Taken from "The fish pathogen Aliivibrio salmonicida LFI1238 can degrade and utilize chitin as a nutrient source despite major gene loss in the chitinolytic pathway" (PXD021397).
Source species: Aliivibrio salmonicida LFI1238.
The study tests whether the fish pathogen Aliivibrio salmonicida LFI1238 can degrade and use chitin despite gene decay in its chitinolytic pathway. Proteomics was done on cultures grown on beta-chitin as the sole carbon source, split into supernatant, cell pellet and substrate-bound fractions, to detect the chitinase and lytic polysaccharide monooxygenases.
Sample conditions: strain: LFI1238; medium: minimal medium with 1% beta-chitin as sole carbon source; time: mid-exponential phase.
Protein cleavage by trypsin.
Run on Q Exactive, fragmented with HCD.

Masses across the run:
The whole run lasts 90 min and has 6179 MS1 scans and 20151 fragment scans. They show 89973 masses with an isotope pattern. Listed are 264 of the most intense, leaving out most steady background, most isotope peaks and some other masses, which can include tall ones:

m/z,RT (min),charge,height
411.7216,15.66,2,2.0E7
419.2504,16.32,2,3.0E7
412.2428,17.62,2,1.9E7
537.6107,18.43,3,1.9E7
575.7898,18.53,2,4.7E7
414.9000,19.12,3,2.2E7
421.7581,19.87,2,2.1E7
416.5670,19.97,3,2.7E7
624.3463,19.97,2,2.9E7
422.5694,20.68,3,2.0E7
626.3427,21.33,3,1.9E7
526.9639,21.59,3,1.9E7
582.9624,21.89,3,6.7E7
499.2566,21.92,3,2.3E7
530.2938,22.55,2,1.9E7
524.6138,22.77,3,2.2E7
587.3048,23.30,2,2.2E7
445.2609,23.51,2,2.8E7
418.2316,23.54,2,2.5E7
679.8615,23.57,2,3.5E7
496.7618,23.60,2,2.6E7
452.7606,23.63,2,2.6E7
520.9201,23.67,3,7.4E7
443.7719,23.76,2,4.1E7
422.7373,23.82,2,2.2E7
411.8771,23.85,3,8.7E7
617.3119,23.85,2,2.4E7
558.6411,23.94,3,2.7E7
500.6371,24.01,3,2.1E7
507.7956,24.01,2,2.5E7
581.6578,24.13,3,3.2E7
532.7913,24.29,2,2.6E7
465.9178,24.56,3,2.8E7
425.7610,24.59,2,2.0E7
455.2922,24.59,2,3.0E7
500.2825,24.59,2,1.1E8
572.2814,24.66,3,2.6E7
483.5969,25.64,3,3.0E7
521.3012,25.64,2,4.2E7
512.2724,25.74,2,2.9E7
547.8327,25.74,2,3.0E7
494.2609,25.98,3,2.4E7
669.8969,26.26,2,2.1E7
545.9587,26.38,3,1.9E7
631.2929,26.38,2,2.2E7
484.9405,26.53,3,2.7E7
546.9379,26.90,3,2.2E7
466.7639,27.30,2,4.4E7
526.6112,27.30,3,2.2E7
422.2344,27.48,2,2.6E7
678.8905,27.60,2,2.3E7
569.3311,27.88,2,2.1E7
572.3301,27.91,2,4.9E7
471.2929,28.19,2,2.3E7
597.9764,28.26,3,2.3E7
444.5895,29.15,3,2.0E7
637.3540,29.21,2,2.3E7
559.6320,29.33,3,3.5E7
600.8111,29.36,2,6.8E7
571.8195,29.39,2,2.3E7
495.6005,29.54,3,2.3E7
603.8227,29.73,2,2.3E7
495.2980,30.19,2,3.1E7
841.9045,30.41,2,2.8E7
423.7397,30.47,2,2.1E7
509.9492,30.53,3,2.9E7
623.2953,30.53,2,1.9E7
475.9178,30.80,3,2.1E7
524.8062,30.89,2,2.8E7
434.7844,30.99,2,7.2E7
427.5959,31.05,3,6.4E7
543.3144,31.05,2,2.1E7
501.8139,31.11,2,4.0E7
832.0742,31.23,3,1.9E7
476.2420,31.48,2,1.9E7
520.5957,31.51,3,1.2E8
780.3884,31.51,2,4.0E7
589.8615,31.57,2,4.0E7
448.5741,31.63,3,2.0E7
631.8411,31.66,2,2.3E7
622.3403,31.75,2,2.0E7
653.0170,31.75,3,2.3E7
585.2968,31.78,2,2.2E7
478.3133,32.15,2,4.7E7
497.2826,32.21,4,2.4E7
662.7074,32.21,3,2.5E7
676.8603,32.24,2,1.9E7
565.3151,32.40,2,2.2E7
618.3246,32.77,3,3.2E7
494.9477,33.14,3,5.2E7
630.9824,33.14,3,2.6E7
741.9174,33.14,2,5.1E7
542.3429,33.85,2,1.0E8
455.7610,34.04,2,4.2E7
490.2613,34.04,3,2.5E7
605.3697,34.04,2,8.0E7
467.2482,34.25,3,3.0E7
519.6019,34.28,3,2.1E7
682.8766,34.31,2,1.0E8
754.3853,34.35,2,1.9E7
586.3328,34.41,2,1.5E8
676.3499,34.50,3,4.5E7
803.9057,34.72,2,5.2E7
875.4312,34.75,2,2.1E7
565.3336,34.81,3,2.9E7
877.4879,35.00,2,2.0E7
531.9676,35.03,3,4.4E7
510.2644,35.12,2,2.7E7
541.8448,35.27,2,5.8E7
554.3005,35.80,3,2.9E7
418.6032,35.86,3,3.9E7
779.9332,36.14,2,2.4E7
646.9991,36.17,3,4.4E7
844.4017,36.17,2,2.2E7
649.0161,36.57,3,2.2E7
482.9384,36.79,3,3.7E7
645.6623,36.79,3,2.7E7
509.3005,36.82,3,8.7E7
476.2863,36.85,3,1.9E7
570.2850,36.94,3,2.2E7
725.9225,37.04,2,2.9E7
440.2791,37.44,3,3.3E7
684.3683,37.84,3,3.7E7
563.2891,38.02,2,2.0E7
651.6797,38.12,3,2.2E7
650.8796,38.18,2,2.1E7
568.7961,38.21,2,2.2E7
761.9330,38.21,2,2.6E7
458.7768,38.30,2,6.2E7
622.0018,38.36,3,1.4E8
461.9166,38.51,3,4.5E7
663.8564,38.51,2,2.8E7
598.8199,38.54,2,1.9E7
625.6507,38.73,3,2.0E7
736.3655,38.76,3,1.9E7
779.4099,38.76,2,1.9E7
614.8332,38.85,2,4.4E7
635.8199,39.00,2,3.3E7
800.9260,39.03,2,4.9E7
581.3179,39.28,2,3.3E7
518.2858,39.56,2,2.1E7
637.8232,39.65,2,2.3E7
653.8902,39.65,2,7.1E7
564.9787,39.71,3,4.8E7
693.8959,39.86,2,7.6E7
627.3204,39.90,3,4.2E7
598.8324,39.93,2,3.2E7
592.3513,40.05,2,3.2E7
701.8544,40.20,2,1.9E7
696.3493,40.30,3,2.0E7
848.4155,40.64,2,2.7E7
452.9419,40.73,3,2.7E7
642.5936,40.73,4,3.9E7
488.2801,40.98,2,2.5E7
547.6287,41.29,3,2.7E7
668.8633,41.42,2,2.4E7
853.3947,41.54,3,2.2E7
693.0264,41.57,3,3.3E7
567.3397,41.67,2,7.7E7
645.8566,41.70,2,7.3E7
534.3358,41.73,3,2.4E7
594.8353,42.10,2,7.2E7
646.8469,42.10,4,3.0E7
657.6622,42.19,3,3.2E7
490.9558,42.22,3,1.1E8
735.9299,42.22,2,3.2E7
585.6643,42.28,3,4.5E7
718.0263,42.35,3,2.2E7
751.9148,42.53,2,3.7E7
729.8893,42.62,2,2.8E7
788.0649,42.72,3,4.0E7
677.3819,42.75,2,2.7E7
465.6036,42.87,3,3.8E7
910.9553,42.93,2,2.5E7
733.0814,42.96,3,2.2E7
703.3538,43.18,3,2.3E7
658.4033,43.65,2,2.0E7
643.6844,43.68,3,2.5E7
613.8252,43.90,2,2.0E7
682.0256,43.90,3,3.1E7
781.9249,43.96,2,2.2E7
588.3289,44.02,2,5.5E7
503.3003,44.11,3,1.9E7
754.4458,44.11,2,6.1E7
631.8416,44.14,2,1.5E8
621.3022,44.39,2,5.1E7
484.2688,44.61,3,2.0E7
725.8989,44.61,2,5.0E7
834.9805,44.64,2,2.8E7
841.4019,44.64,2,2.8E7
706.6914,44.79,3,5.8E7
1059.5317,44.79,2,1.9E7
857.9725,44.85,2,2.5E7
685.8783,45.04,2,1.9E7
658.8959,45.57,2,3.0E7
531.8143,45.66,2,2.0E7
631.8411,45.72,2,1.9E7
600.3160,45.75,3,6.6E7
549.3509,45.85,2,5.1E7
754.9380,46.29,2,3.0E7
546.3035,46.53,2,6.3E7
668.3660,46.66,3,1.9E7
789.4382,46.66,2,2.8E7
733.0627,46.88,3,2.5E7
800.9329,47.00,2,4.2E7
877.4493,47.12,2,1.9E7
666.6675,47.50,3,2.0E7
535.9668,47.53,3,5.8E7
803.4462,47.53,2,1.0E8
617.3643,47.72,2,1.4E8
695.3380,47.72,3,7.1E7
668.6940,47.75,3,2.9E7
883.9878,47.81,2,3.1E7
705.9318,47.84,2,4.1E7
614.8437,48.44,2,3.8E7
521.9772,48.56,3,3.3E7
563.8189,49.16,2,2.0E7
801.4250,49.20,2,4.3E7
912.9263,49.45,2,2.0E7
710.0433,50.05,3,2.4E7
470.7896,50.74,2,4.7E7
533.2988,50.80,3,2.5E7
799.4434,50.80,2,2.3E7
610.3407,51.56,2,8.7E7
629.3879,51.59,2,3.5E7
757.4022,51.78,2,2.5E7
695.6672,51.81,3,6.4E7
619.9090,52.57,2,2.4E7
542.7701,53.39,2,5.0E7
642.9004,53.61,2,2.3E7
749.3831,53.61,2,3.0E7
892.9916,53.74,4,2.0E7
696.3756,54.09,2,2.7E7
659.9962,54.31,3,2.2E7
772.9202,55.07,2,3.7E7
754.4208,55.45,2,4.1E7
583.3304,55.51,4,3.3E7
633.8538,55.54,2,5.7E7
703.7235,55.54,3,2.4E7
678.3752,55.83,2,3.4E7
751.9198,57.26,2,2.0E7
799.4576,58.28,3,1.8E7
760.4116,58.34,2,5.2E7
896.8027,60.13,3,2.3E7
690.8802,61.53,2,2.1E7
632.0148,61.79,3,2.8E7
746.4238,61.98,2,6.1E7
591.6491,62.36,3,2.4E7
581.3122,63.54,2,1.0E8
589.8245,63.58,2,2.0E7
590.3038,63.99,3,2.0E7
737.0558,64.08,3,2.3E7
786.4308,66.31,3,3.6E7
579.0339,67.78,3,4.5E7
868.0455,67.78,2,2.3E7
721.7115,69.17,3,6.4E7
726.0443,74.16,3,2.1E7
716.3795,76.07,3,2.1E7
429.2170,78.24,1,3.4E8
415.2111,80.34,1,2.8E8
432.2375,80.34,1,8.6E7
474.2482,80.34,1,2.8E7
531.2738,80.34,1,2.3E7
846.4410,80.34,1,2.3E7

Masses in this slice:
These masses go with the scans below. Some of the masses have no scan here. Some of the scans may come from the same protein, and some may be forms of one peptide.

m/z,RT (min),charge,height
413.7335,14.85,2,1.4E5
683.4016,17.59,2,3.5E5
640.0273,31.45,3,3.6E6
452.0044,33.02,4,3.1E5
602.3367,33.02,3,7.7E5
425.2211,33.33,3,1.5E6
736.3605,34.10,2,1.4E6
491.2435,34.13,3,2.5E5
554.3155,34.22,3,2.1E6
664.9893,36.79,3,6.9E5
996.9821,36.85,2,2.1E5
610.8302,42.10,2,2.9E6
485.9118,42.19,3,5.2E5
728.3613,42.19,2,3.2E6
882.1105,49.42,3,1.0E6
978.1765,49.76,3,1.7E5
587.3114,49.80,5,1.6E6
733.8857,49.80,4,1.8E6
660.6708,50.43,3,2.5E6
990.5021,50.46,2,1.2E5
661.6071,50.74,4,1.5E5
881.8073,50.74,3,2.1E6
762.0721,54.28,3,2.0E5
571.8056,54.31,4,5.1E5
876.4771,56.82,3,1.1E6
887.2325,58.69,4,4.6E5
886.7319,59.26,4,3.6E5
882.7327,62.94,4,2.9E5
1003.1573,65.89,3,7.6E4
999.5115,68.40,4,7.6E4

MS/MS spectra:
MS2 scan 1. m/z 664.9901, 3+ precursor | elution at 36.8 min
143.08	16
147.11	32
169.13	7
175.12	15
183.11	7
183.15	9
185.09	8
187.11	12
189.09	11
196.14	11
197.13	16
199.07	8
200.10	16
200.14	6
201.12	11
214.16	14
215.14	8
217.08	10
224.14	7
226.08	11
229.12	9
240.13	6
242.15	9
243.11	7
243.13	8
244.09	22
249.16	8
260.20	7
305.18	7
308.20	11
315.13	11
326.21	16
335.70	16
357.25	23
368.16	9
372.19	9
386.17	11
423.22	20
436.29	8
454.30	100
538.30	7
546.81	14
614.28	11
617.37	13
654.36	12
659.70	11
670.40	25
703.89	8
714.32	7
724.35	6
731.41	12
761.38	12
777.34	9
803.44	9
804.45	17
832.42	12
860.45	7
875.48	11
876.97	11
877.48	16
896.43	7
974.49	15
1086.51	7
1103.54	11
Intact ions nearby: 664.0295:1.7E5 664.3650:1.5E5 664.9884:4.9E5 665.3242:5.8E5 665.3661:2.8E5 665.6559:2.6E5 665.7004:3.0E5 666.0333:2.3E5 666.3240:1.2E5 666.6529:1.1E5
ID: AAGADVEYLENENYPPLK (0.99)
What each peak is: y1 +K (147.11), y2 +L (260.20), y3 +P (357.25), y4 +P (454.30), y5 +Y (617.37), y6 +N (731.41), y7 +E (860.45), y8 +N (974.49), y9 +E (1103.54), b2 +AA (143.08), b3 +G (200.10), b5 +AD (386.17), b7 +VE (614.28), b8 +Y (777.34), y4-H2O (436.29), y9-NH3 (1086.51), b5-H2O (368.16), internal GAD (244.09), internal PPL (308.20), internal AGAD (315.13)

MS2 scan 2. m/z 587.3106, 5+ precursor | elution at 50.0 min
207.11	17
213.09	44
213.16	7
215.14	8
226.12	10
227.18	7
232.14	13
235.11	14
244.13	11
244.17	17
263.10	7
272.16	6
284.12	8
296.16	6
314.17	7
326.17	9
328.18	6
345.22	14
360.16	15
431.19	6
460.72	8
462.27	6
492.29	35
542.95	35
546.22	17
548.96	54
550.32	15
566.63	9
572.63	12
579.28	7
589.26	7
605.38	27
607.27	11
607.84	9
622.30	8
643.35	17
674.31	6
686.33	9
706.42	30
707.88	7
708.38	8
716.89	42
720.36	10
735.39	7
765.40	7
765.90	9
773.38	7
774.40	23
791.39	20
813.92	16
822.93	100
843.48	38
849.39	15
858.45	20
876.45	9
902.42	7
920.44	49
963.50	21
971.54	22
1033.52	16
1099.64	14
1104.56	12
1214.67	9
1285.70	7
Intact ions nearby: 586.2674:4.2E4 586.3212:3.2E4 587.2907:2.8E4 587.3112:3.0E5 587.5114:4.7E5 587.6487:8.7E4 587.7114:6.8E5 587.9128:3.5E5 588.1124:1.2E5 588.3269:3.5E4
ID: ALSFDKEIEALAPDFADKQHTLFLGR (0.90) / ALSFDKEEIALAPDFADKQHTLFLGR (0.10)
These differ by one swap of neighbours.
What each peak is (first sequence): y2 +GR (232.14), y3 +L (345.22), y4 +F (492.29), y5 +L (605.38), y6 +T (706.42), y7 +H (843.48), y8 +Q (971.54), y9 +K (1099.64), y9^2 (550.32), y10 +D (1214.67), y10^2 (607.84), y11 +A (1285.70), y11^2 (643.35), y12^2 +F (716.89), y13^2 +D (774.40), y14^2 +P (822.93), y14^3 (548.96), y15^2 +A (858.45), y15^3 (572.63), b3 +ALS (272.16), b7 (791.39), b9 +IE (1033.52), b10 +A (1104.56), y12-H2O^2 (707.88), y13-H2O^2 (765.40), y14-H2O^2 (813.92), b7-H2O (773.38), a3 (244.17), internal SF-CO (207.11), internal PD (213.09), internal TL (215.14), internal SF (235.11), internal DK (244.13), internal FD (263.10), internal APD (284.12), internal IEA-H2O (296.16), internal IEA (314.17), internal PDF (360.16), internal APDF (431.19), internal PDFAD (546.22), internal PDFADK (674.31), y12-H2O^2 isotope (708.38), y13-H2O^2 isotope (765.90)

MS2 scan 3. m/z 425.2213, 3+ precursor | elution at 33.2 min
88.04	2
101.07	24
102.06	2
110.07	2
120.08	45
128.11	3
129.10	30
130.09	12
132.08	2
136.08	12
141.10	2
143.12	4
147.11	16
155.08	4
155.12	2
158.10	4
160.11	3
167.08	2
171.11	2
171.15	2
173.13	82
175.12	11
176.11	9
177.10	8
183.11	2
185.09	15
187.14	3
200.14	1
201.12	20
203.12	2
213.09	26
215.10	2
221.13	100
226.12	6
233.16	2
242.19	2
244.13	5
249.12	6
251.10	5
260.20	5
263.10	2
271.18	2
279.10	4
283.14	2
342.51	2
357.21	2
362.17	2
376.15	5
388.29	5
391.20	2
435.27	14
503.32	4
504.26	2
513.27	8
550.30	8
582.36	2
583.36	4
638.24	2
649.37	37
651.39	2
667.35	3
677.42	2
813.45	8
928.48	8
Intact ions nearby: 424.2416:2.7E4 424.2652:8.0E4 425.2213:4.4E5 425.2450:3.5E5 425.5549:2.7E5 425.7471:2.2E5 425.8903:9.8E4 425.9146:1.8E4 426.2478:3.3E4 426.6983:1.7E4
ID: TFPDYFDKLK (0.99)
What each peak is: y1 +K (147.11), y2 +L (260.20), y3 +K (388.29), y4 +D (503.32), y6 +YF (813.45), y7 +D (928.48), y8^2 +P (513.27), y8^3 (342.51), b2 +TF (249.12), y1-H2O (129.10), y1-NH3 (130.09), y2-H2O (242.19), y8-H2O^2 (504.26), a2 (221.13), internal DKL (357.21), internal PDY (376.15), internal FDK (391.20), internal PDYFD (638.24), immonium D (88.04), immonium F (120.08), immonium Y (136.08)

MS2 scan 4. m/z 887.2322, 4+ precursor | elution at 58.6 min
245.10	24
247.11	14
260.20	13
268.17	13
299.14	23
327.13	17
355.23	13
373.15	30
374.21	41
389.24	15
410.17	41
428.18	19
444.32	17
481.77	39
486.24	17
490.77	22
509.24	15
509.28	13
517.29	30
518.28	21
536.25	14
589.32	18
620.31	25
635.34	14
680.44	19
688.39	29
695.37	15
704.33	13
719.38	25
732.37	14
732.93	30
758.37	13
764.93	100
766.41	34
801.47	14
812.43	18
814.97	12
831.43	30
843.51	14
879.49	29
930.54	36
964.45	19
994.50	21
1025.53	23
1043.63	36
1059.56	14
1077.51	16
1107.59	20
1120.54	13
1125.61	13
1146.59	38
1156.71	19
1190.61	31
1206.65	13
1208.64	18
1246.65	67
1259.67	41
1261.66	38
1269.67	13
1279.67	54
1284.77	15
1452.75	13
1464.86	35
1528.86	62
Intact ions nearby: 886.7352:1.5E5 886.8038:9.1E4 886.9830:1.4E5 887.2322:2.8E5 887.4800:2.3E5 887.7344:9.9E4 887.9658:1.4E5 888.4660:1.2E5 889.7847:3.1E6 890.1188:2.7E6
ID: IITMPHVSDITAPIYYTVPM[+15.9949]QLLSYHVALIK via the M+2 peak (0.90)
What each peak is: y2 +IK (260.20), y4 +AL (444.32), y6 +HV (680.44), y7 +Y (843.51), y8 +S (930.54), y9 +L (1043.63), y10 +L (1156.71), y11 +Q (1284.77), y13 +PM[+15.9949] (1528.86), y13^2 (764.93), b9 (994.50), b10 +I (1107.59), b11 +T (1208.64), b12 +A (1279.67), y13-CH4SO (1464.86), y13-CH4SO^2 (732.93), b11-H2O (1190.61), b12-H2O (1261.66), internal QLL (355.23), internal PM[+15.9949]Q (373.15), internal PIY (374.21), internal YYT-H2O (410.17), internal YYT (428.18), internal PM[+15.9949]QL (486.24), internal PHVSD (536.25)

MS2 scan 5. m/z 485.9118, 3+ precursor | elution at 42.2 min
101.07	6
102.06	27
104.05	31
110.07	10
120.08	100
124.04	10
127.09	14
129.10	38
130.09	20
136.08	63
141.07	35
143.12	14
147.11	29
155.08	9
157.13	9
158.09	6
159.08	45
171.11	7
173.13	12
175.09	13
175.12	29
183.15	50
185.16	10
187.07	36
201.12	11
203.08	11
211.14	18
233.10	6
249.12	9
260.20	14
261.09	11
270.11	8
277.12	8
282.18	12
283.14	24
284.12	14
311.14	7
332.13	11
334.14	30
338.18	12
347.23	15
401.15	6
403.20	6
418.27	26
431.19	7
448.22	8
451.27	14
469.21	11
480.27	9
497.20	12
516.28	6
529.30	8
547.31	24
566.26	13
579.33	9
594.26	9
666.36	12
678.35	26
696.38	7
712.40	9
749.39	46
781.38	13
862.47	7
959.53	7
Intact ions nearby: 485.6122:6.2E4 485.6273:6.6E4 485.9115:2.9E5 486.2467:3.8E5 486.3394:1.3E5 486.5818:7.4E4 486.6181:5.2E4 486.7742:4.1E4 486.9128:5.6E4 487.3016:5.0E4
ID: GEFYPIAMEASLK (0.99)
What each peak is: y1 +K (147.11), y2 +L (260.20), y3 +S (347.23), y4 +A (418.27), y5 +E (547.31), y6 +M (678.35), y7 +A (749.39), y8 +I (862.47), y9 +P (959.53), y9^2 (480.27), b2 +GE (187.07), b3 +F (334.14), b4 +Y (497.20), b5 +P (594.26), y1-H2O (129.10), y1-NH3 (130.09), y4-NH3^2 (201.12), y5-H2O (529.30), a2 (159.08), a4 (469.21), a5 (566.26), internal AM-CO (175.09), internal PI-CO (183.15), internal AM (203.08), internal PI (211.14), internal ME-CO (233.10), internal EF-CO (249.12), internal ME (261.09), internal EF (277.12), internal PIA (282.18), internal FY-CO (283.14), internal FY (311.14), internal AME (332.13), immonium E (102.06), immonium M (104.05), immonium F (120.08), immonium Y (136.08)

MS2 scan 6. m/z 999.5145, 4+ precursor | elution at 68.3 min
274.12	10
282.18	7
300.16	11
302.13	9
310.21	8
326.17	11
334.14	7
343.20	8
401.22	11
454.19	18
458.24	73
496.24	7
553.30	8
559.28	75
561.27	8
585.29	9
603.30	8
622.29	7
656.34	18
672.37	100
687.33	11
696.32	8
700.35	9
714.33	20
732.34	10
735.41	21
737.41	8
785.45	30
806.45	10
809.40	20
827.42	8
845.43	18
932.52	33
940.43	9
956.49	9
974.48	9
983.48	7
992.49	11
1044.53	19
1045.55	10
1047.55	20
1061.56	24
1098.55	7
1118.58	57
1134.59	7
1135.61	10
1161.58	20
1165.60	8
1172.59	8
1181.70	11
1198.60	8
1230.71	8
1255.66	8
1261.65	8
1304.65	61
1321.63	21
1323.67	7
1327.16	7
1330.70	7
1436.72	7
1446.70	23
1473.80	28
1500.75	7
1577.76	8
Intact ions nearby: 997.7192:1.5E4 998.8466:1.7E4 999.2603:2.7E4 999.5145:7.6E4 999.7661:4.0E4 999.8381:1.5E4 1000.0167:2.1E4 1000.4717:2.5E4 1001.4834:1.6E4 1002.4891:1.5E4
ID: STTEALELFLGNAGTAM[+15.9949]RPLAAALC[+57.0215]LGEGEFILTGEPR via the M+2 peak (0.85)
What each peak is: y3 +EPR (401.22), y4 +G (458.24), y5 +T (559.28), y6 +L (672.37), y7 +I (785.45), y8 +F (932.52), y9 +E (1061.56), y10 +G (1118.58), y12 +GE (1304.65), y14 +C[+57.0215]L (1577.76), y21^2 (1135.61), y25^2 (1323.67), b6 (603.30), b7 +E (732.34), b8 +L (845.43), b9 +F (992.49), y9-NH3 (1044.53), b6-H2O (585.29), b7-H2O (714.33), b8-H2O (827.42), b9-H2O (974.48), internal LC[+57.0215] (274.12), internal PLA (282.18), internal LGE (300.16), internal TEA (302.13), internal GEF (334.14)

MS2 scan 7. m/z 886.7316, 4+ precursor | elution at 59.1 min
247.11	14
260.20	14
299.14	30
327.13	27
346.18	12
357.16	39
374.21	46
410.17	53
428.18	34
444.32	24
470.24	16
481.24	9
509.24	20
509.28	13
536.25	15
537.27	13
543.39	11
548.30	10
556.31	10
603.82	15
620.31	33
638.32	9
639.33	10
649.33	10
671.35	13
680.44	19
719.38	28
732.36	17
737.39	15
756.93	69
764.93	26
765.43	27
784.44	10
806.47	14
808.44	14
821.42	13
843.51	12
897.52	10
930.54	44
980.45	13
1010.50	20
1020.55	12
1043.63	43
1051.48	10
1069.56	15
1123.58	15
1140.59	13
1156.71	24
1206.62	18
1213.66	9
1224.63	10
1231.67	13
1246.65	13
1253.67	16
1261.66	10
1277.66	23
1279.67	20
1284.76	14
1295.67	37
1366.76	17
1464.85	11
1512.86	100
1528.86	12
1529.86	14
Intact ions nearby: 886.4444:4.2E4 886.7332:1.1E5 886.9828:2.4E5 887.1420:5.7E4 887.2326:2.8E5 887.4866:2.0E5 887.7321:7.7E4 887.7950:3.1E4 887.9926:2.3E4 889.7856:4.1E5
ID: IITM[+15.9949]PHVSDITAPIYYTVPMQLLSYHVALIK (0.99)
What each peak is: y2 +IK (260.20), y4 +AL (444.32), y5 +V (543.39), y6 +H (680.44), y7 +Y (843.51), y8 +S (930.54), y9 +L (1043.63), y10 +L (1156.71), y11 +Q (1284.76), y13 +PM (1512.86), y13^2 (756.93), y14^2 +V (806.47), b7 (808.44), b9 +SD (1010.50), b10 +I (1123.58), b11 +T (1224.63), b12 +A (1295.67), b11-H2O (1206.62), b11-H2O^2 (603.82), b12-CH4SO (1231.67), b12-H2O (1277.66), b12-H2O^2 (639.33), internal YY-CO (299.14), internal YY (327.13), internal PMQ (357.16), internal PIY (374.21), internal YYT-H2O (410.17), internal YYT (428.18), internal PMQL (470.24), internal PHVSD (536.25), internal PIYY (537.27), internal PIYYT (638.32), internal PHVSDI (649.33), internal PIYYTV (737.39)

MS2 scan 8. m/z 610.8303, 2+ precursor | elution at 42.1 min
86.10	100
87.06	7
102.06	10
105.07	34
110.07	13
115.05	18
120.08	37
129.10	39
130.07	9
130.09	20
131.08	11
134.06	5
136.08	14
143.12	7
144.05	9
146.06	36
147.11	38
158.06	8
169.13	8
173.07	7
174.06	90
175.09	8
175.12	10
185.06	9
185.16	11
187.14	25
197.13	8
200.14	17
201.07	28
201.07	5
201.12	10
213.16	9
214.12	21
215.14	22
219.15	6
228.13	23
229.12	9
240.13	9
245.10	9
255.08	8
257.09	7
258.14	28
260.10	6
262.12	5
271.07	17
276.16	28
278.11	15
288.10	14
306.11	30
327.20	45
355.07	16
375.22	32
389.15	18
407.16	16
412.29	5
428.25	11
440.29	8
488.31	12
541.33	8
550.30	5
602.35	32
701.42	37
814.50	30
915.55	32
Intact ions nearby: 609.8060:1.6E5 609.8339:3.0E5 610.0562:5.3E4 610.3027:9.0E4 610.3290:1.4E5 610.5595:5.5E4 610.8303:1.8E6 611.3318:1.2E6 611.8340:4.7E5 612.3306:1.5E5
ID: AIAAELNIDYK (0.55) / TRSTLSVAGSGGK (0.05)
The evidence is split between these peptides.
What each peak is (first sequence): y1 +K (147.11), b4 (327.20), y1-H2O (129.10), y1-NH3 (130.09), immonium L/I (86.10), immonium N (87.06), immonium E (102.06), immonium Y (136.08)

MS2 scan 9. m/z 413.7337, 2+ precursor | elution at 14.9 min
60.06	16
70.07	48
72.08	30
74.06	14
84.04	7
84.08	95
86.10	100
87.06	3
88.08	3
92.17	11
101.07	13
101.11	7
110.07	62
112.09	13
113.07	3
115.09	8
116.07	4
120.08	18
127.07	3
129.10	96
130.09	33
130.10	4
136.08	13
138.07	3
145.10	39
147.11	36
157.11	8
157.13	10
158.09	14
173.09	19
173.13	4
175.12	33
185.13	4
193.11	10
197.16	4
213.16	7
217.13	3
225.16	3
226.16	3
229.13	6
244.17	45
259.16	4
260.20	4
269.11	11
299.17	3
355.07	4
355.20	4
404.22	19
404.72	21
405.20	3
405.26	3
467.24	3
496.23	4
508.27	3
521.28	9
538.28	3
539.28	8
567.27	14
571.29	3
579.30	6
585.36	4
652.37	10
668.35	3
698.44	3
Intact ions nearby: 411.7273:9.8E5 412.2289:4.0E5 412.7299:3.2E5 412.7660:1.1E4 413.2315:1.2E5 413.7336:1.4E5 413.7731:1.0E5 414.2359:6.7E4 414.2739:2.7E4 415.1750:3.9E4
ID: HMLNALK (0.98)
What each peak is: y1 +K (147.11), y2 +L (260.20), b2 +HM (269.11), b4 +LN (496.23), b5 +A (567.27), y1-H2O (129.10), y1-NH3 (130.09), internal LNA (299.17), immonium K-NH3 (84.08), immonium L/I (86.10), immonium N (87.06), immonium K (101.11), immonium H (110.07)
Likely co-fragmented peptide: RFFGAAR (2+, m/z 412.73): y1 (175.12), b4 (508.27), y5 (521.28), b5 (579.30), y6 (668.35)

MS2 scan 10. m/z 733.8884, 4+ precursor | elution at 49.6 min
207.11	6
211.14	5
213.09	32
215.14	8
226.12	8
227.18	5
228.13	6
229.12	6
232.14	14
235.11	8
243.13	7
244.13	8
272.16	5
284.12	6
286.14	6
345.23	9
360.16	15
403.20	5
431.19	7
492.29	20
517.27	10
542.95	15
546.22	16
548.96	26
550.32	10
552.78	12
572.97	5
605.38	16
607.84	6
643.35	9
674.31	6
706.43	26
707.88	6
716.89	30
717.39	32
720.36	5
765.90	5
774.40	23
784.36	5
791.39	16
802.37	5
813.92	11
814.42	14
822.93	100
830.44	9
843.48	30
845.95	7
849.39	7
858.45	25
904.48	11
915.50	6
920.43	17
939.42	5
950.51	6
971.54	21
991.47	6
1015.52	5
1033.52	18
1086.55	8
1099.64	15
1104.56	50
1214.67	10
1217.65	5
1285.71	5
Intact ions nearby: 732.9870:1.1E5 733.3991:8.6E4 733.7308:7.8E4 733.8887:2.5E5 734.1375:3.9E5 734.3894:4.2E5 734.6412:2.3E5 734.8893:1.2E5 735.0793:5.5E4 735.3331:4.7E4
The same neutral mass as scan 2, in a different charge state and at about the same time. Recurring here: scan 2's y10^2, y11, y11^2, y12^2, y13^2, y14^2, y14^3 and y15^2.
ID: ALSFDKEIEALAPDFADKQHTLFLGR (0.99)
What each peak is: y2 +GR (232.14), y3 +L (345.23), y4 +F (492.29), y5 +L (605.38), y6 +T (706.43), y7 +H (843.48), y8 +Q (971.54), y9 +K (1099.64), y9^2 (550.32), y10 +D (1214.67), y10^2 (607.84), y11 +A (1285.71), y11^2 (643.35), y12^2 +F (716.89), y13^2 +D (774.40), y14^2 +P (822.93), y14^3 (548.96), y15^2 +A (858.45), y17^2 +AL (950.51), b3 +ALS (272.16), b7 (791.39), b8 +I (904.48), b9 +E (1033.52), b9^2 (517.27), b10 +A (1104.56), b10^2 (552.78), b11 +L (1217.65), b22^3 (814.42), y12-H2O^2 (707.88), y13-NH3^2 (765.90), y14-H2O^2 (813.92), b9-H2O (1015.52), b10-H2O (1086.55), internal SF-CO (207.11), internal PD (213.09), internal TL (215.14), internal SF (235.11), internal EI (243.13), internal DK (244.13), internal APD (284.12), internal PDF (360.16), internal APDF (431.19), internal PDFAD (546.22), internal PDFADK (674.31), y12^2 isotope (717.39)

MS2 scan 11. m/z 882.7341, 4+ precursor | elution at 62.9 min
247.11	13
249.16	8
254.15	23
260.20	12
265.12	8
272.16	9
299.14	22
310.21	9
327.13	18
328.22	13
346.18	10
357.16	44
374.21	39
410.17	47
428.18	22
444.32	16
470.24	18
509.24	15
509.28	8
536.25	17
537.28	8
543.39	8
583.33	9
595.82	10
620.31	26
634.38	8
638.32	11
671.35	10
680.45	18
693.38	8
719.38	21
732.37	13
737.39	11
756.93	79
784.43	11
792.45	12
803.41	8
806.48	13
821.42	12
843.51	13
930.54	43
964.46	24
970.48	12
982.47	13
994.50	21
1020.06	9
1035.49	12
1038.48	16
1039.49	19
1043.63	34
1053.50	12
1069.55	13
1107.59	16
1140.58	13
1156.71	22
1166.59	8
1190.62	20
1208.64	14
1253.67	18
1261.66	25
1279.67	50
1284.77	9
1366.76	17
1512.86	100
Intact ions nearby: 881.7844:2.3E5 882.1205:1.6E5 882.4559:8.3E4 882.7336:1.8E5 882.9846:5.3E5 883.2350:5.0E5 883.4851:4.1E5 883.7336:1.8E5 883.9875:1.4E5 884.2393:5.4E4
Relative to scan 7, this peptide measures about 15.99 Da lighter. Shared peaks include that scan's y7, y8, y9, y10, y11, y13, y13^2 and y14^2. Moved by the same mass: that scan's b7 to 792.45, b9 to 994.50, b10 to 1107.59, b11 to 1208.64, b12 to 1279.67.
ID: IITMPHVSDITAPIYYTVPMQLLSYHVALIK (0.99)
What each peak is: y2 +IK (260.20), y4 +AL (444.32), y5 +V (543.39), y6 +H (680.45), y7 +Y (843.51), y8 +S (930.54), y9 +L (1043.63), y10 +L (1156.71), y11 +Q (1284.77), y13 +PM (1512.86), y13^2 (756.93), y14^2 +V (806.48), y17^2 +YYT (1020.06), b3 +IIT (328.22), b6 +MPH (693.38), b7 +V (792.45), b9 +SD (994.50), b10 +I (1107.59), b11 +T (1208.64), b12 +A (1279.67), y11-NH3^2 (634.38), b3-H2O (310.21), b11-H2O (1190.62), b11-H2O^2 (595.82), b12-H2O (1261.66), internal YT-H2O (247.11), internal YT (265.12), internal YY-CO (299.14), internal YY (327.13), internal PMQ (357.16), internal PIY (374.21), internal YYT-H2O (410.17), internal YYT (428.18), internal PMQL (470.24), internal PHVSD (536.25), internal PMQLL (583.33), internal PIYYT (638.32), internal PIYYTV (737.39)

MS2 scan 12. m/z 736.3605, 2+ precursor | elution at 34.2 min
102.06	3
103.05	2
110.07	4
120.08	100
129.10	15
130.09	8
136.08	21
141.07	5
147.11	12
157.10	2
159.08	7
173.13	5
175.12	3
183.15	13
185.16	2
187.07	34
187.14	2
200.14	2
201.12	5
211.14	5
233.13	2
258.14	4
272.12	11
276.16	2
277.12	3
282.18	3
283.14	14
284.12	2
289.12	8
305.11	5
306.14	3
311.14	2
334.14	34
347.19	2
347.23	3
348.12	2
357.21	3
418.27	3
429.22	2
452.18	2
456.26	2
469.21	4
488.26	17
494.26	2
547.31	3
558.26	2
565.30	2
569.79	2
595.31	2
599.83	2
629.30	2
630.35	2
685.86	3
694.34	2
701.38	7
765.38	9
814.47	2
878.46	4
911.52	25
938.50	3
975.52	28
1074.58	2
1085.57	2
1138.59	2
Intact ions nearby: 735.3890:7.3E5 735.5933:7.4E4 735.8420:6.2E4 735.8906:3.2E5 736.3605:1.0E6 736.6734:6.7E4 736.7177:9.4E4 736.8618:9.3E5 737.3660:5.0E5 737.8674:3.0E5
Against scan 5, the neutral mass is about 15.99 Da heavier. The peaks in common include that scan's b2, b3, y1, y3, y4 and y5. Moved by the same mass, divided by the ion's charge: that scan's y7 to 765.38, y8 to 878.46, y9 to 975.52, y9^2 to 488.26.
ID: GEFYPIAM[+15.9949]EASLK (0.99)
What each peak is: y1 +K (147.11), y3 +SL (347.23), y4 +A (418.27), y5 +E (547.31), y7 +AM[+15.9949] (765.38), y8 +I (878.46), y9 +P (975.52), y9^2 (488.26), y10 +Y (1138.59), y10^2 (569.79), b2 +GE (187.07), b3 +F (334.14), y1-H2O (129.10), y1-NH3 (130.09), y6-CH4SO (630.35), y7-CH4SO (701.38), y8-CH4SO (814.47), y9-CH4SO (911.52), y9-CH4SO^2 (456.26), y10-CH4SO (1074.58), a2 (159.08), a3 (306.14), internal SL-CO (173.13), internal PI-CO (183.15), internal SL (201.12), internal PI (211.14), internal EF (277.12), internal PIA (282.18), internal FY-CO (283.14), internal FY (311.14), internal AM[+15.9949]E (348.12), internal PIAM[+15.9949] (429.22), internal PIAM[+15.9949]E (558.26), internal PIAM[+15.9949]EA (629.30), immonium E (102.06), immonium F (120.08), immonium Y (136.08)
Likely co-fragmented peptide: VGDLFDKVTFAEK (2+, m/z 734.89): b2 (157.10), b3 (272.12), y2 (276.16), y3 (347.19), y4 (494.26), y5 (595.31)

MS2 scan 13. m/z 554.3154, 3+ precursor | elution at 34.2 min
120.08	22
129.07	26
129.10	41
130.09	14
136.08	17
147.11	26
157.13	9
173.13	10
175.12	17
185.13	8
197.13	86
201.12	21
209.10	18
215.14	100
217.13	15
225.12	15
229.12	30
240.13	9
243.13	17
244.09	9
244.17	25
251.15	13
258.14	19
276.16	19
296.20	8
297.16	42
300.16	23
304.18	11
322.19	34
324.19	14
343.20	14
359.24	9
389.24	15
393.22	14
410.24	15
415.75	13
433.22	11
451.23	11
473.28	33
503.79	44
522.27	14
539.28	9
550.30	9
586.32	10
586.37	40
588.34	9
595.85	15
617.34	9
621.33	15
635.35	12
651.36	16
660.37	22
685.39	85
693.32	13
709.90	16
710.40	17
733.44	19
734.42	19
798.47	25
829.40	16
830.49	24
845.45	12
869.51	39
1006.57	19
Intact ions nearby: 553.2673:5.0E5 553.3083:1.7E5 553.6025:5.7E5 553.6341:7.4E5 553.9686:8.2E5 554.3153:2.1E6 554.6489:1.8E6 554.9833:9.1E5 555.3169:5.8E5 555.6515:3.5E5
ID: EIVEALHALPAQIEK (0.99)
What each peak is: y1 +K (147.11), y2 +E (276.16), y3 +I (389.24), y5 +AQ (588.34), y6 +P (685.39), y6^2 (343.20), y7 +L (798.47), y8 +A (869.51), y9 +H (1006.57), y9^2 (503.79), y11^2 +AL (595.85), y12^2 +E (660.37), y13^2 +V (709.90), b2 +EI (243.13), y1-H2O (129.10), y1-NH3 (130.09), y2-H2O (258.14), y12-H2O^2 (651.36), b2-H2O (225.12), b3-H2O (324.19), b8-H2O (845.45), a2 (215.14), internal AL-CO (157.13), internal AL (185.13), internal VE-CO (201.12), internal HA (209.10), internal VE (229.12), internal LH (251.15), internal PAQ (297.16), internal VEA (300.16), internal ALH (322.19), internal ALHA (393.22), internal LPAQ (410.24), internal EALH (451.23), internal PAQIE (539.28), y13^2 isotope (710.40)

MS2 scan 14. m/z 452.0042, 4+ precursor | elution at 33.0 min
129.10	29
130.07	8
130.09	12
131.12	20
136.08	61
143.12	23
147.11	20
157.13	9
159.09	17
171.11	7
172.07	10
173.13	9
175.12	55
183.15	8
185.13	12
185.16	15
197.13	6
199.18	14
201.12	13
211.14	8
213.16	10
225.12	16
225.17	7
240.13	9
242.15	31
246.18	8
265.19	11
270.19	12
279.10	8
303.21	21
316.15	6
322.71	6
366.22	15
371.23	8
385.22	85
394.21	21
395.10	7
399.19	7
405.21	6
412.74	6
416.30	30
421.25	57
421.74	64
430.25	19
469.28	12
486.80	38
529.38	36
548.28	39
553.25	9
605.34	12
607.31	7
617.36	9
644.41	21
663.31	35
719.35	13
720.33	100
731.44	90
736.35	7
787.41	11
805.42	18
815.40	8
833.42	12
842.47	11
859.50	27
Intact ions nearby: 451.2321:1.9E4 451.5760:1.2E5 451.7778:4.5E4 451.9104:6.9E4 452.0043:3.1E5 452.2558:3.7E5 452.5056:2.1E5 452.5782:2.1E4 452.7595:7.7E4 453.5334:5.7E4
ID: RLDYDGIIQSDILKR (0.99)
What each peak is: y1 +R (175.12), y2 +K (303.21), y3 +L (416.30), y4 +I (529.38), y4^2 (265.19), y5 +D (644.41), y5^2 (322.71), y6 +S (731.44), y6^2 (366.22), y7 +Q (859.50), y7^2 (430.25), y8^2 +I (486.80), b2 +RL (270.19), b3 +D (385.22), b4 +Y (548.28), b5 +D (663.31), b6 +G (720.33), b7 +I (833.42), y7-NH3 (842.47), y7-H2O^2 (421.25), y7-NH3^2 (421.74), b7-H2O (815.40), a7 (805.42), internal GI-CO (143.12), internal GI (171.11), internal IQ (242.15), internal DY (279.10), internal SDI (316.15), immonium Y (136.08)

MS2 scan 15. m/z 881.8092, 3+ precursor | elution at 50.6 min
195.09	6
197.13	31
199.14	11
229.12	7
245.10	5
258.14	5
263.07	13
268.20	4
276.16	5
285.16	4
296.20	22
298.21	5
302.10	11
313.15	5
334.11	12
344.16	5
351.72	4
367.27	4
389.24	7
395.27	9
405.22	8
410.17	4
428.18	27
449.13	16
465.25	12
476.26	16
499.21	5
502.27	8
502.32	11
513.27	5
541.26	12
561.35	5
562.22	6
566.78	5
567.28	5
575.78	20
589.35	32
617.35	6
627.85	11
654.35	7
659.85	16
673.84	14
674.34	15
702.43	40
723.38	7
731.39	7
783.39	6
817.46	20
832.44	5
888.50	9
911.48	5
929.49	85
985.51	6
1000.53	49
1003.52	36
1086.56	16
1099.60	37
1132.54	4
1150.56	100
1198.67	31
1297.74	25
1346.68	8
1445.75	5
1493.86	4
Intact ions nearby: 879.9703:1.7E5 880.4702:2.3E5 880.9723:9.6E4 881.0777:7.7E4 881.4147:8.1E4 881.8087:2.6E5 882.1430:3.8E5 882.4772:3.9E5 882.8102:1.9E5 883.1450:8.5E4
ID: HGPLALIDADM[+15.9949]PVVVVAPTNDLLEK (0.99)
What each peak is: y2 +EK (276.16), y3 +L (389.24), y4 +L (502.32), y5 +D (617.35), y6 +N (731.39), y7 +T (832.44), y8 +P (929.49), y8^2 (465.25), y9 +A (1000.53), y10 +V (1099.60), y11 +V (1198.67), y12 +V (1297.74), y14 +PV (1493.86), b2 +HG (195.09), b4 +PL (405.22), b5 +A (476.26), b6 +L (589.35), b7 +I (702.43), b7^2 (351.72), b8 +D (817.46), b9 +A (888.50), b10 +D (1003.52), b10^2 (502.27), b11 +M[+15.9949] (1150.56), b11^2 (575.78), b13 +PV (1346.68), b13^2 (673.84), b14 +V (1445.75), b14^2 (723.38), y2-H2O (258.14), y8-H2O (911.48), b10-H2O (985.51), b11-CH4SO (1086.56), b11-H2O (1132.54), b11-H2O^2 (566.78), a6 (561.35), internal PV (197.13), internal VV (199.14), internal ID (229.12), internal M[+15.9949]P (245.10), internal DM[+15.9949] (263.07), internal PVV (296.20), internal LAL (298.21), internal DAD (302.10), internal PTN (313.15), internal ADM[+15.9949] (334.11), internal M[+15.9949]PV (344.16), internal PLAL (395.27), internal PTND (428.18), internal DADM[+15.9949] (449.13), internal PTNDL (541.26), internal PTNDLL (654.35), b11-H2O^2 isotope (567.28), b13^2 isotope (674.34)

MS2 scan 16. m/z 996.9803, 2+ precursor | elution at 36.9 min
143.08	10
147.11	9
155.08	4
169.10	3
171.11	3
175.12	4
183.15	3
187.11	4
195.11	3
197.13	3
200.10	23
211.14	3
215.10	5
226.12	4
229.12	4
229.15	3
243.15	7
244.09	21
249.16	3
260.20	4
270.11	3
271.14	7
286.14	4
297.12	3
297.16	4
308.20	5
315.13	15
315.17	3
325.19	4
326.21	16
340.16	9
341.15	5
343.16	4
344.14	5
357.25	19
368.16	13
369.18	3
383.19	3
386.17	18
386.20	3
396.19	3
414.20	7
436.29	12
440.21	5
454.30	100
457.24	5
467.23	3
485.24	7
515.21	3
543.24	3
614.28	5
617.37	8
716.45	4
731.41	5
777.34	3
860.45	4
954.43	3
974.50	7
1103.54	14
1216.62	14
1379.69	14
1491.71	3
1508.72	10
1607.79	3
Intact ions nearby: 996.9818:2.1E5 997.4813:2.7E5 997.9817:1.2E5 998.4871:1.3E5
The same neutral mass as scan 1, at another charge and at about the same time. The peaks in common include that scan's y2, y3, y4, y5, y6, y7, y8 and y9.
ID: AAGADVEYLENENYPPLK (0.99)
What each peak is: y1 +K (147.11), y2 +L (260.20), y3 +P (357.25), y4 +P (454.30), y5 +Y (617.37), y6 +N (731.41), y7 +E (860.45), y8 +N (974.50), y9 +E (1103.54), y10 +L (1216.62), y11 +Y (1379.69), y12 +E (1508.72), y13 +V (1607.79), b2 +AA (143.08), b3 +G (200.10), b4 +A (271.14), b5 +D (386.17), b6 +V (485.24), b7 +E (614.28), b8 +Y (777.34), y4-H2O (436.29), y12-NH3 (1491.71), b5-H2O (368.16), b6-H2O (467.23), a4 (243.15), a6 (457.24), internal PL-CO (183.15), internal DV-CO (187.11), internal PP (195.11), internal PL (211.14), internal DV (215.10), internal VE (229.12), internal EN (244.09), internal ADV (286.14), internal PPL (308.20), internal AGAD (315.13), internal GADV (343.16), internal DVE (344.14)

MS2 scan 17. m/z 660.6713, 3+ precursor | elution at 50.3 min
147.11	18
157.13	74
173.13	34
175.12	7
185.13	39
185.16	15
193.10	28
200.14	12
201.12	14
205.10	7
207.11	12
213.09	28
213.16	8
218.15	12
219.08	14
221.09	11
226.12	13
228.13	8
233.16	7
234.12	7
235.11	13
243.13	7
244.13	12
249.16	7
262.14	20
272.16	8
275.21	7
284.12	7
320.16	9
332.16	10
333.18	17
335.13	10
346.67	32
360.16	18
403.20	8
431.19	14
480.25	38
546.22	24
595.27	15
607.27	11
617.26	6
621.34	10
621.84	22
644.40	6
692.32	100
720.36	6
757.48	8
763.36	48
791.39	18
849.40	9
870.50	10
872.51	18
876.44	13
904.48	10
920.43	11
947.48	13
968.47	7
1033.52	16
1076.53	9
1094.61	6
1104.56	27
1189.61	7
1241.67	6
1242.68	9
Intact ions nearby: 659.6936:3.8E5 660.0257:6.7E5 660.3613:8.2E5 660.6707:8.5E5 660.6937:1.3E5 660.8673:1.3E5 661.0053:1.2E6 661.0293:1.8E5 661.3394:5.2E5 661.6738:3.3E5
Relative to scan 2, the neutral mass is about 952.52 Da lighter. The peaks in common include scan 2's b3, b7, b9 and b10. Shifted by that mass, divided by the ion's charge: that scan's y9 to 147.11 (y1 here), y10 to 262.14 (y2 here), y11 to 333.18 (y3 here), y14^2 to 346.67 (y6^2 here).
ID: ALSFDKEIEALAPDFADK (0.99)
What each peak is: y1 +K (147.11), y2 +D (262.14), y3 +A (333.18), y4 +F (480.25), y5 +D (595.27), y6 +P (692.32), y6^2 (346.67), y7 +A (763.36), y8 +L (876.44), y9 +A (947.48), y10 +E (1076.53), y11 +I (1189.61), b2 +AL (185.13), b3 +S (272.16), b7 (791.39), b8 +I (904.48), b9 +E (1033.52), b10 +A (1104.56), y2-H2O (244.13), a2 (157.13), internal LS-CO (173.13), internal LS (201.12), internal SF-CO (207.11), internal PD (213.09), internal SF (235.11), internal EI (243.13), internal APD (284.12), internal PDF (360.16), internal APDF (431.19), internal PDFAD (546.22)

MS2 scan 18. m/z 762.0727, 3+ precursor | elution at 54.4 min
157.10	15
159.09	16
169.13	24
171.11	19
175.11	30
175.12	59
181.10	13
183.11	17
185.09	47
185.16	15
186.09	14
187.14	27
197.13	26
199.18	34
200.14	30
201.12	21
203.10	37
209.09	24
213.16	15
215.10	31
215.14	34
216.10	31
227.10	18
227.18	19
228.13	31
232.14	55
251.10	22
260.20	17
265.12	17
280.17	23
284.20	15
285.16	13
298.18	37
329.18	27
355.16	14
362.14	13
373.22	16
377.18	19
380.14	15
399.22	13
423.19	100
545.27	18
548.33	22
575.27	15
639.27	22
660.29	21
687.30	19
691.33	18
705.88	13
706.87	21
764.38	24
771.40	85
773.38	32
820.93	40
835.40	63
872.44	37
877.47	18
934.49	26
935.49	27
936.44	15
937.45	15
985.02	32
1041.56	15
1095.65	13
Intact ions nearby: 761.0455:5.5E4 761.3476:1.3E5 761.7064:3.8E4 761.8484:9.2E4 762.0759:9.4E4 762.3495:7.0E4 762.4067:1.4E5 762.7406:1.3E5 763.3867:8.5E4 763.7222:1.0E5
ID: TTLTNLLDSDDIRHMLNALK (0.90)
What each peak is: y2 +LK (260.20), y9 (1095.65), y9^2 (548.33), y12^2 +SDD (706.87), y13^2 +D (764.38), y14^2 +L (820.93), y15^2 +L (877.47), y16^2 +N (934.49), y17^2 +T (985.02), y18^2 +L (1041.56), b2 +TT (203.10), b2-H2O (185.09), b3-H2O (298.18), b4-H2O (399.22), a2 (175.11), internal LTN (329.18)

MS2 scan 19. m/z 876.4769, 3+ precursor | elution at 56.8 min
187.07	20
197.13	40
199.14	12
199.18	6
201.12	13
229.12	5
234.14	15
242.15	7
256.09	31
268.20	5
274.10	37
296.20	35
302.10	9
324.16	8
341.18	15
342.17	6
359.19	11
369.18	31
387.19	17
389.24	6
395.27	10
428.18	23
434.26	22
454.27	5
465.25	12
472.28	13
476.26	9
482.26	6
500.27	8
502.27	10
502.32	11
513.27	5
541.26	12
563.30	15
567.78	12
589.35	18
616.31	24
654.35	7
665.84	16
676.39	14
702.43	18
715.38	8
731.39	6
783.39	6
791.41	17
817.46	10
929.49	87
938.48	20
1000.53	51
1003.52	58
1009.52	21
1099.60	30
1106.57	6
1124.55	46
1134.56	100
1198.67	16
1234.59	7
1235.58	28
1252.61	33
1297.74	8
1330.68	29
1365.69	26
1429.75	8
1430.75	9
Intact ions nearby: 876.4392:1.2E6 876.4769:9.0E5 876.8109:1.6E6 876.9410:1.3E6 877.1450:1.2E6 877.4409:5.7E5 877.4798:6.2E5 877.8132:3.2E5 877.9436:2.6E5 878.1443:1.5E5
Relative to scan 15, this peptide measures about 16.00 Da lighter. Recurring here: that scan's y4, y6, y8, y8^2, y9, y10, y11 and y12. Moved by the same mass, divided by the ion's charge: that scan's b11 to 1134.56, b11^2 to 567.78, b13 to 1330.68, b13^2 to 665.84, b14 to 1429.75.
ID: HGPLALIDADMPVVVVAPTNDLLEK (0.99)
What each peak is: y3 +LEK (389.24), y4 +L (502.32), y6 +ND (731.39), y8 +PT (929.49), y8^2 (465.25), y9 +A (1000.53), y10 +V (1099.60), y11 +V (1198.67), y12 +V (1297.74), b5 (476.26), b6 +L (589.35), b7 +I (702.43), b8 +D (817.46), b10 +AD (1003.52), b10^2 (502.27), b11 +M (1134.56), b11^2 (567.78), b12^2 +P (616.31), b13 +V (1330.68), b13^2 (665.84), b14 +V (1429.75), b14^2 (715.38), a11 (1106.57), internal PV (197.13), internal VV (199.14), internal ID-CO (201.12), internal ID (229.12), internal PVV (296.20), internal DAD (302.10), internal PLAL (395.27), internal PTND (428.18), internal PTNDL (541.26), internal PTNDLL (654.35), b14 isotope (1430.75)
Likely co-fragmented peptide: GESLLQDAFDIESLSK (2+, m/z 876.44): b2 (187.07), y2 (234.14), b3 (274.10), b4 (387.19), y4 (434.26), b5 (500.27), y5 (563.30), y6 (676.39), y7 (791.41), y8 (938.48), y9 (1009.52), y10 (1124.55), y11 (1252.61), y12 (1365.69)

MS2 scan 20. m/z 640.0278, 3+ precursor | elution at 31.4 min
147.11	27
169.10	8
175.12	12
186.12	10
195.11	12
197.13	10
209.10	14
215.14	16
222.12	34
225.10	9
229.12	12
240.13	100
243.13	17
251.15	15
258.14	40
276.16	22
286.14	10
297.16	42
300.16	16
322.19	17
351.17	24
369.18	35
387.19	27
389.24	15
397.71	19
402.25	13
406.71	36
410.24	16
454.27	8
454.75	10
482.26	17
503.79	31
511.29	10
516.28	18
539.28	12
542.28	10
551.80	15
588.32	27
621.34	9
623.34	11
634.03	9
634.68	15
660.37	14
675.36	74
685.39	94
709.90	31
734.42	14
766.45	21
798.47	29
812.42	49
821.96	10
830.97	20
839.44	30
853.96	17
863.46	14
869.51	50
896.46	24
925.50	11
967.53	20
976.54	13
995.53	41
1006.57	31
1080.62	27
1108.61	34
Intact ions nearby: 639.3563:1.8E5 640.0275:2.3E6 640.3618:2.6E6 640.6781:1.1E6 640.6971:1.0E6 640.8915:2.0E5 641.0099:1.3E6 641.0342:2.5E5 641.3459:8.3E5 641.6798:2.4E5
Against scan 13, the neutral mass is about 257.14 Da heavier. Shared peaks include that scan's y3, y6, y7, y8, y9, y9^2, y12^2 and y13^2.
ID: EKEIVEALHALPAQIEK (0.99)
What each peak is: y1 +K (147.11), y2 +E (276.16), y3 +I (389.24), y6 +PAQ (685.39), y7 +L (798.47), y8 +A (869.51), y9 +H (1006.57), y9^2 (503.79), y12^2 +EAL (660.37), y13^2 +V (709.90), y14^2 +I (766.45), y15^2 +E (830.97), b2 +EK (258.14), b3 +E (387.19), b15^2 (821.96), b2-H2O (240.13), b3-H2O (369.18), b4-H2O (482.26), b9-H2O^2 (516.28), b10-H2O^2 (551.80), prec-H2O^3 (634.03), internal PA (169.10), internal HA (209.10), internal EI-CO (215.14), internal VE (229.12), internal EI (243.13), internal LH (251.15), internal PAQ (297.16), internal VEA (300.16), internal ALH (322.19), internal LPAQ (410.24), internal PAQIE (539.28)
Likely co-fragmented peptide: GGVSLRPGDGVIHSWLNR (3+, m/z 640.68): y1 (175.12), y3 (402.25), y4 (588.32), y5 (675.36), y6 (812.42), b9 (839.44), b10 (896.46), y7 (925.50), b11 (995.53), b12 (1108.61)

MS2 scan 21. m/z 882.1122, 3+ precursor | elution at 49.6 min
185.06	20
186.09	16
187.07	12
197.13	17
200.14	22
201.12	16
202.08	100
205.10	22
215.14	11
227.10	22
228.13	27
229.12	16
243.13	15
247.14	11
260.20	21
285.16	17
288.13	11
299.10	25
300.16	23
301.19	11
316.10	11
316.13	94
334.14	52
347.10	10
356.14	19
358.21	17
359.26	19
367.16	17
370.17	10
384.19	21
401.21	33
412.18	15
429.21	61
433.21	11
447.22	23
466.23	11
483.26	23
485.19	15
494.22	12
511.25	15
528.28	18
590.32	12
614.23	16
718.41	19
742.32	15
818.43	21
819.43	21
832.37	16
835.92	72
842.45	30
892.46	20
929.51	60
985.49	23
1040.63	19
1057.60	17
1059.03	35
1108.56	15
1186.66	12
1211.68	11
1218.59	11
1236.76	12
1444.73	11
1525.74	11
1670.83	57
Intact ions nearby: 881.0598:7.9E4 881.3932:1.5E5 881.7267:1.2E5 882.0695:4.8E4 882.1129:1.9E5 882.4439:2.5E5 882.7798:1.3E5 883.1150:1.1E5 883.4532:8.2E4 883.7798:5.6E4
ID: SNNLVFGELPEEEEKPNPFDVLK (0.99)
What each peak is: y2 +LK (260.20), y3 +V (359.26), y6 +PFD (718.41), y8 +PN (929.51), y9 +K (1057.60), y12 +EEE (1444.73), y14 +PE (1670.83), y14^2 (835.92), y15^2 +L (892.46), y17^2 +GE (985.49), y18^2 +F (1059.03), y19^2 +V (1108.56), b2 +SN (202.08), b3 +N (316.13), b4 +L (429.21), b5 +V (528.28), b2-NH3 (185.06), b3-NH3 (299.10), b4-NH3 (412.18), b5-NH3 (511.25), a3 (288.13), a4 (401.21), internal GE (187.07), internal NL-CO (200.14), internal FG (205.10), internal EL-CO (215.14), internal PE (227.10), internal NL (228.13), internal EL (243.13), internal VF (247.14), internal GEL (300.16), internal FGE (334.14), internal PEE (356.14), internal VFGE (433.21), internal FGEL (447.22), internal PEEE (485.19), internal PEEEE (614.23), internal PEEEEK (742.32)
Likely co-fragmented peptide: ILC[+57.0215]C[+57.0215]DAVMDC[+57.0215]ALDADVIDSQVEK (3+, m/z 880.73): y5 (590.32), y7 (818.43), b7 (832.37), y11 (1218.59)

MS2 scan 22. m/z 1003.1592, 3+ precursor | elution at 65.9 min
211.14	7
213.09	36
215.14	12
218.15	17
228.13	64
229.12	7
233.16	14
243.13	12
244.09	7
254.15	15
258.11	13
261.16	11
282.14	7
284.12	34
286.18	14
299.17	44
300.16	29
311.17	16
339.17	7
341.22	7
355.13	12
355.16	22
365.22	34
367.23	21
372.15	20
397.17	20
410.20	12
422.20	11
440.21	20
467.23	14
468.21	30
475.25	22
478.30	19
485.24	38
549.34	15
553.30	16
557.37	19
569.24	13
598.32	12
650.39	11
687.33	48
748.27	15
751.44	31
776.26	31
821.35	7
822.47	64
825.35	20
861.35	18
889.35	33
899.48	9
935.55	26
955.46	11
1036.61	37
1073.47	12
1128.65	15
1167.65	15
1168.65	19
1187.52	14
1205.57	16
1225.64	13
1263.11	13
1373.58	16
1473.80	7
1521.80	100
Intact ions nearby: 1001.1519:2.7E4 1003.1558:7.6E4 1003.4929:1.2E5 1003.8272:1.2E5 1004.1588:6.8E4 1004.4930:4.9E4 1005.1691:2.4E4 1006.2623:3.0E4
ID: GELNAIDM[+15.9949]DFNHIPDAAMTIATTALFAK (0.99)
What each peak is: y2 +AK (218.15), y3 +F (365.22), y4 +L (478.30), y5 +A (549.34), y6 +T (650.39), y7 +T (751.44), y8 +A (822.47), y9 +I (935.55), y10 +T (1036.61), y11 +M (1167.65), y15 (1521.80), y22^2 (1205.57), b3 +GEL (300.16), b5 +NA (485.24), b6 +I (598.32), b12 (1373.58), b3-H2O (282.14), b4-NH3 (397.17), b5-H2O (467.23), b5-NH3 (468.21), internal IP (211.14), internal PD (213.09), internal TI (215.14), internal LN (228.13), internal ID (229.12), internal LF-CO (233.16), internal EL (243.13), internal DAA (258.11), internal LF (261.16), internal PDA (284.12), internal TIA (286.18), internal LNA (299.17), internal PDAA (355.16), y11 isotope (1168.65)

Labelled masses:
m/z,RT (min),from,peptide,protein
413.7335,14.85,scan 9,HMLNALK,aroA
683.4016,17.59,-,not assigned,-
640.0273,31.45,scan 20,EKEIVEALHALPAQIEK,glmS
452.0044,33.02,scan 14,RLDYDGIIQSDILKR,Large ribosomal RNA subunit accumulation protein YceD (B6EIZ5)
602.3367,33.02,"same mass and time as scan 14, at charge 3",RLDYDGIIQSDILKR,Large ribosomal RNA subunit accumulation protein YceD (B6EIZ5)
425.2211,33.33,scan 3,TFPDYFDKLK,aroA
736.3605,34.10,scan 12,GEFYPIAM[+15.9949]EASLK,glmS
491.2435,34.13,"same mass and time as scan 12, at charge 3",GEFYPIAM[+15.9949]EASLK,glmS
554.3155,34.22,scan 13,EIVEALHALPAQIEK,glmS
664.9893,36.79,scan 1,AAGADVEYLENENYPPLK,aroA
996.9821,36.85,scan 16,AAGADVEYLENENYPPLK,aroA
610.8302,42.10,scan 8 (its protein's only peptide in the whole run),AIAAELNIDYK (uncertain),"zntA, if the peptide is right (rests on one peptide)"
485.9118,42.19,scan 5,GEFYPIAMEASLK,glmS
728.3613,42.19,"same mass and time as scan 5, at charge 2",GEFYPIAMEASLK,glmS
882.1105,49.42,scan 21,SNNLVFGELPEEEEKPNPFDVLK,Large ribosomal RNA subunit accumulation protein YceD (B6EIZ5)
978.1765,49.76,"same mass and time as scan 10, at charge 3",ALSFDKEIEALAPDFADKQHTLFLGR,glmS
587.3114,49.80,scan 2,ALSFDKEIEALAPDFADKQHTLFLGR,glmS
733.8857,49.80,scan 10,ALSFDKEIEALAPDFADKQHTLFLGR,glmS
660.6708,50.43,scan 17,ALSFDKEIEALAPDFADK,glmS
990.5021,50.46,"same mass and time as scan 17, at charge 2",ALSFDKEIEALAPDFADK,glmS
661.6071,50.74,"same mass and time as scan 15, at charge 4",HGPLALIDADM[+15.9949]PVVVVAPTNDLLEK,glmS
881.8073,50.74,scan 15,HGPLALIDADM[+15.9949]PVVVVAPTNDLLEK,glmS
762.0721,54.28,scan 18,TTLTNLLDSDDIRHMLNALK,aroA
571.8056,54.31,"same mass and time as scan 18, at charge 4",TTLTNLLDSDDIRHMLNALK,aroA
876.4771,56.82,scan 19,HGPLALIDADMPVVVVAPTNDLLEK,glmS
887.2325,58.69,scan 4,IITMPHVSDITAPIYYTVPM[+15.9949]QLLSYHVALIK via the M+2 peak,glmS
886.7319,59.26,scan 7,IITM[+15.9949]PHVSDITAPIYYTVPMQLLSYHVALIK,glmS
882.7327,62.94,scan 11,IITMPHVSDITAPIYYTVPMQLLSYHVALIK,glmS
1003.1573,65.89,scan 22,GELNAIDM[+15.9949]DFNHIPDAAMTIATTALFAK,aroA
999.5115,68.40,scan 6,STTEALELFLGNAGTAM[+15.9949]RPLAAALC[+57.0215]LGEGEFILTGEPR via the M+2 peak,aroA

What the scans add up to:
- Scans 1, 3, 6, 9, 16, 18 and 22: 6 peptides of 3-phosphoshikimate 1-carboxyvinyltransferase (aroA, B6EIX8). These scans cover residues 39-58, 84-121, 136-153, 301-328 and 414-423 of its 427 residues.
- Scans 2, 4, 5, 7, 10, 11, 12, 13, 15, 17, 19 and 20: 7 peptides of Glutamine--fructose-6-phosphate aminotransferase [isomerizing] (glmS, B6EN88). These scans cover residues 432-487, 506-530 and 563-593 of its 610 residues.
- Scans 14 and 21: 2 peptides of Large ribosomal RNA subunit accumulation protein YceD (VSAL_I2236, B6EIZ5). These scans cover residues 19-33 and 146-168 of its 173 residues.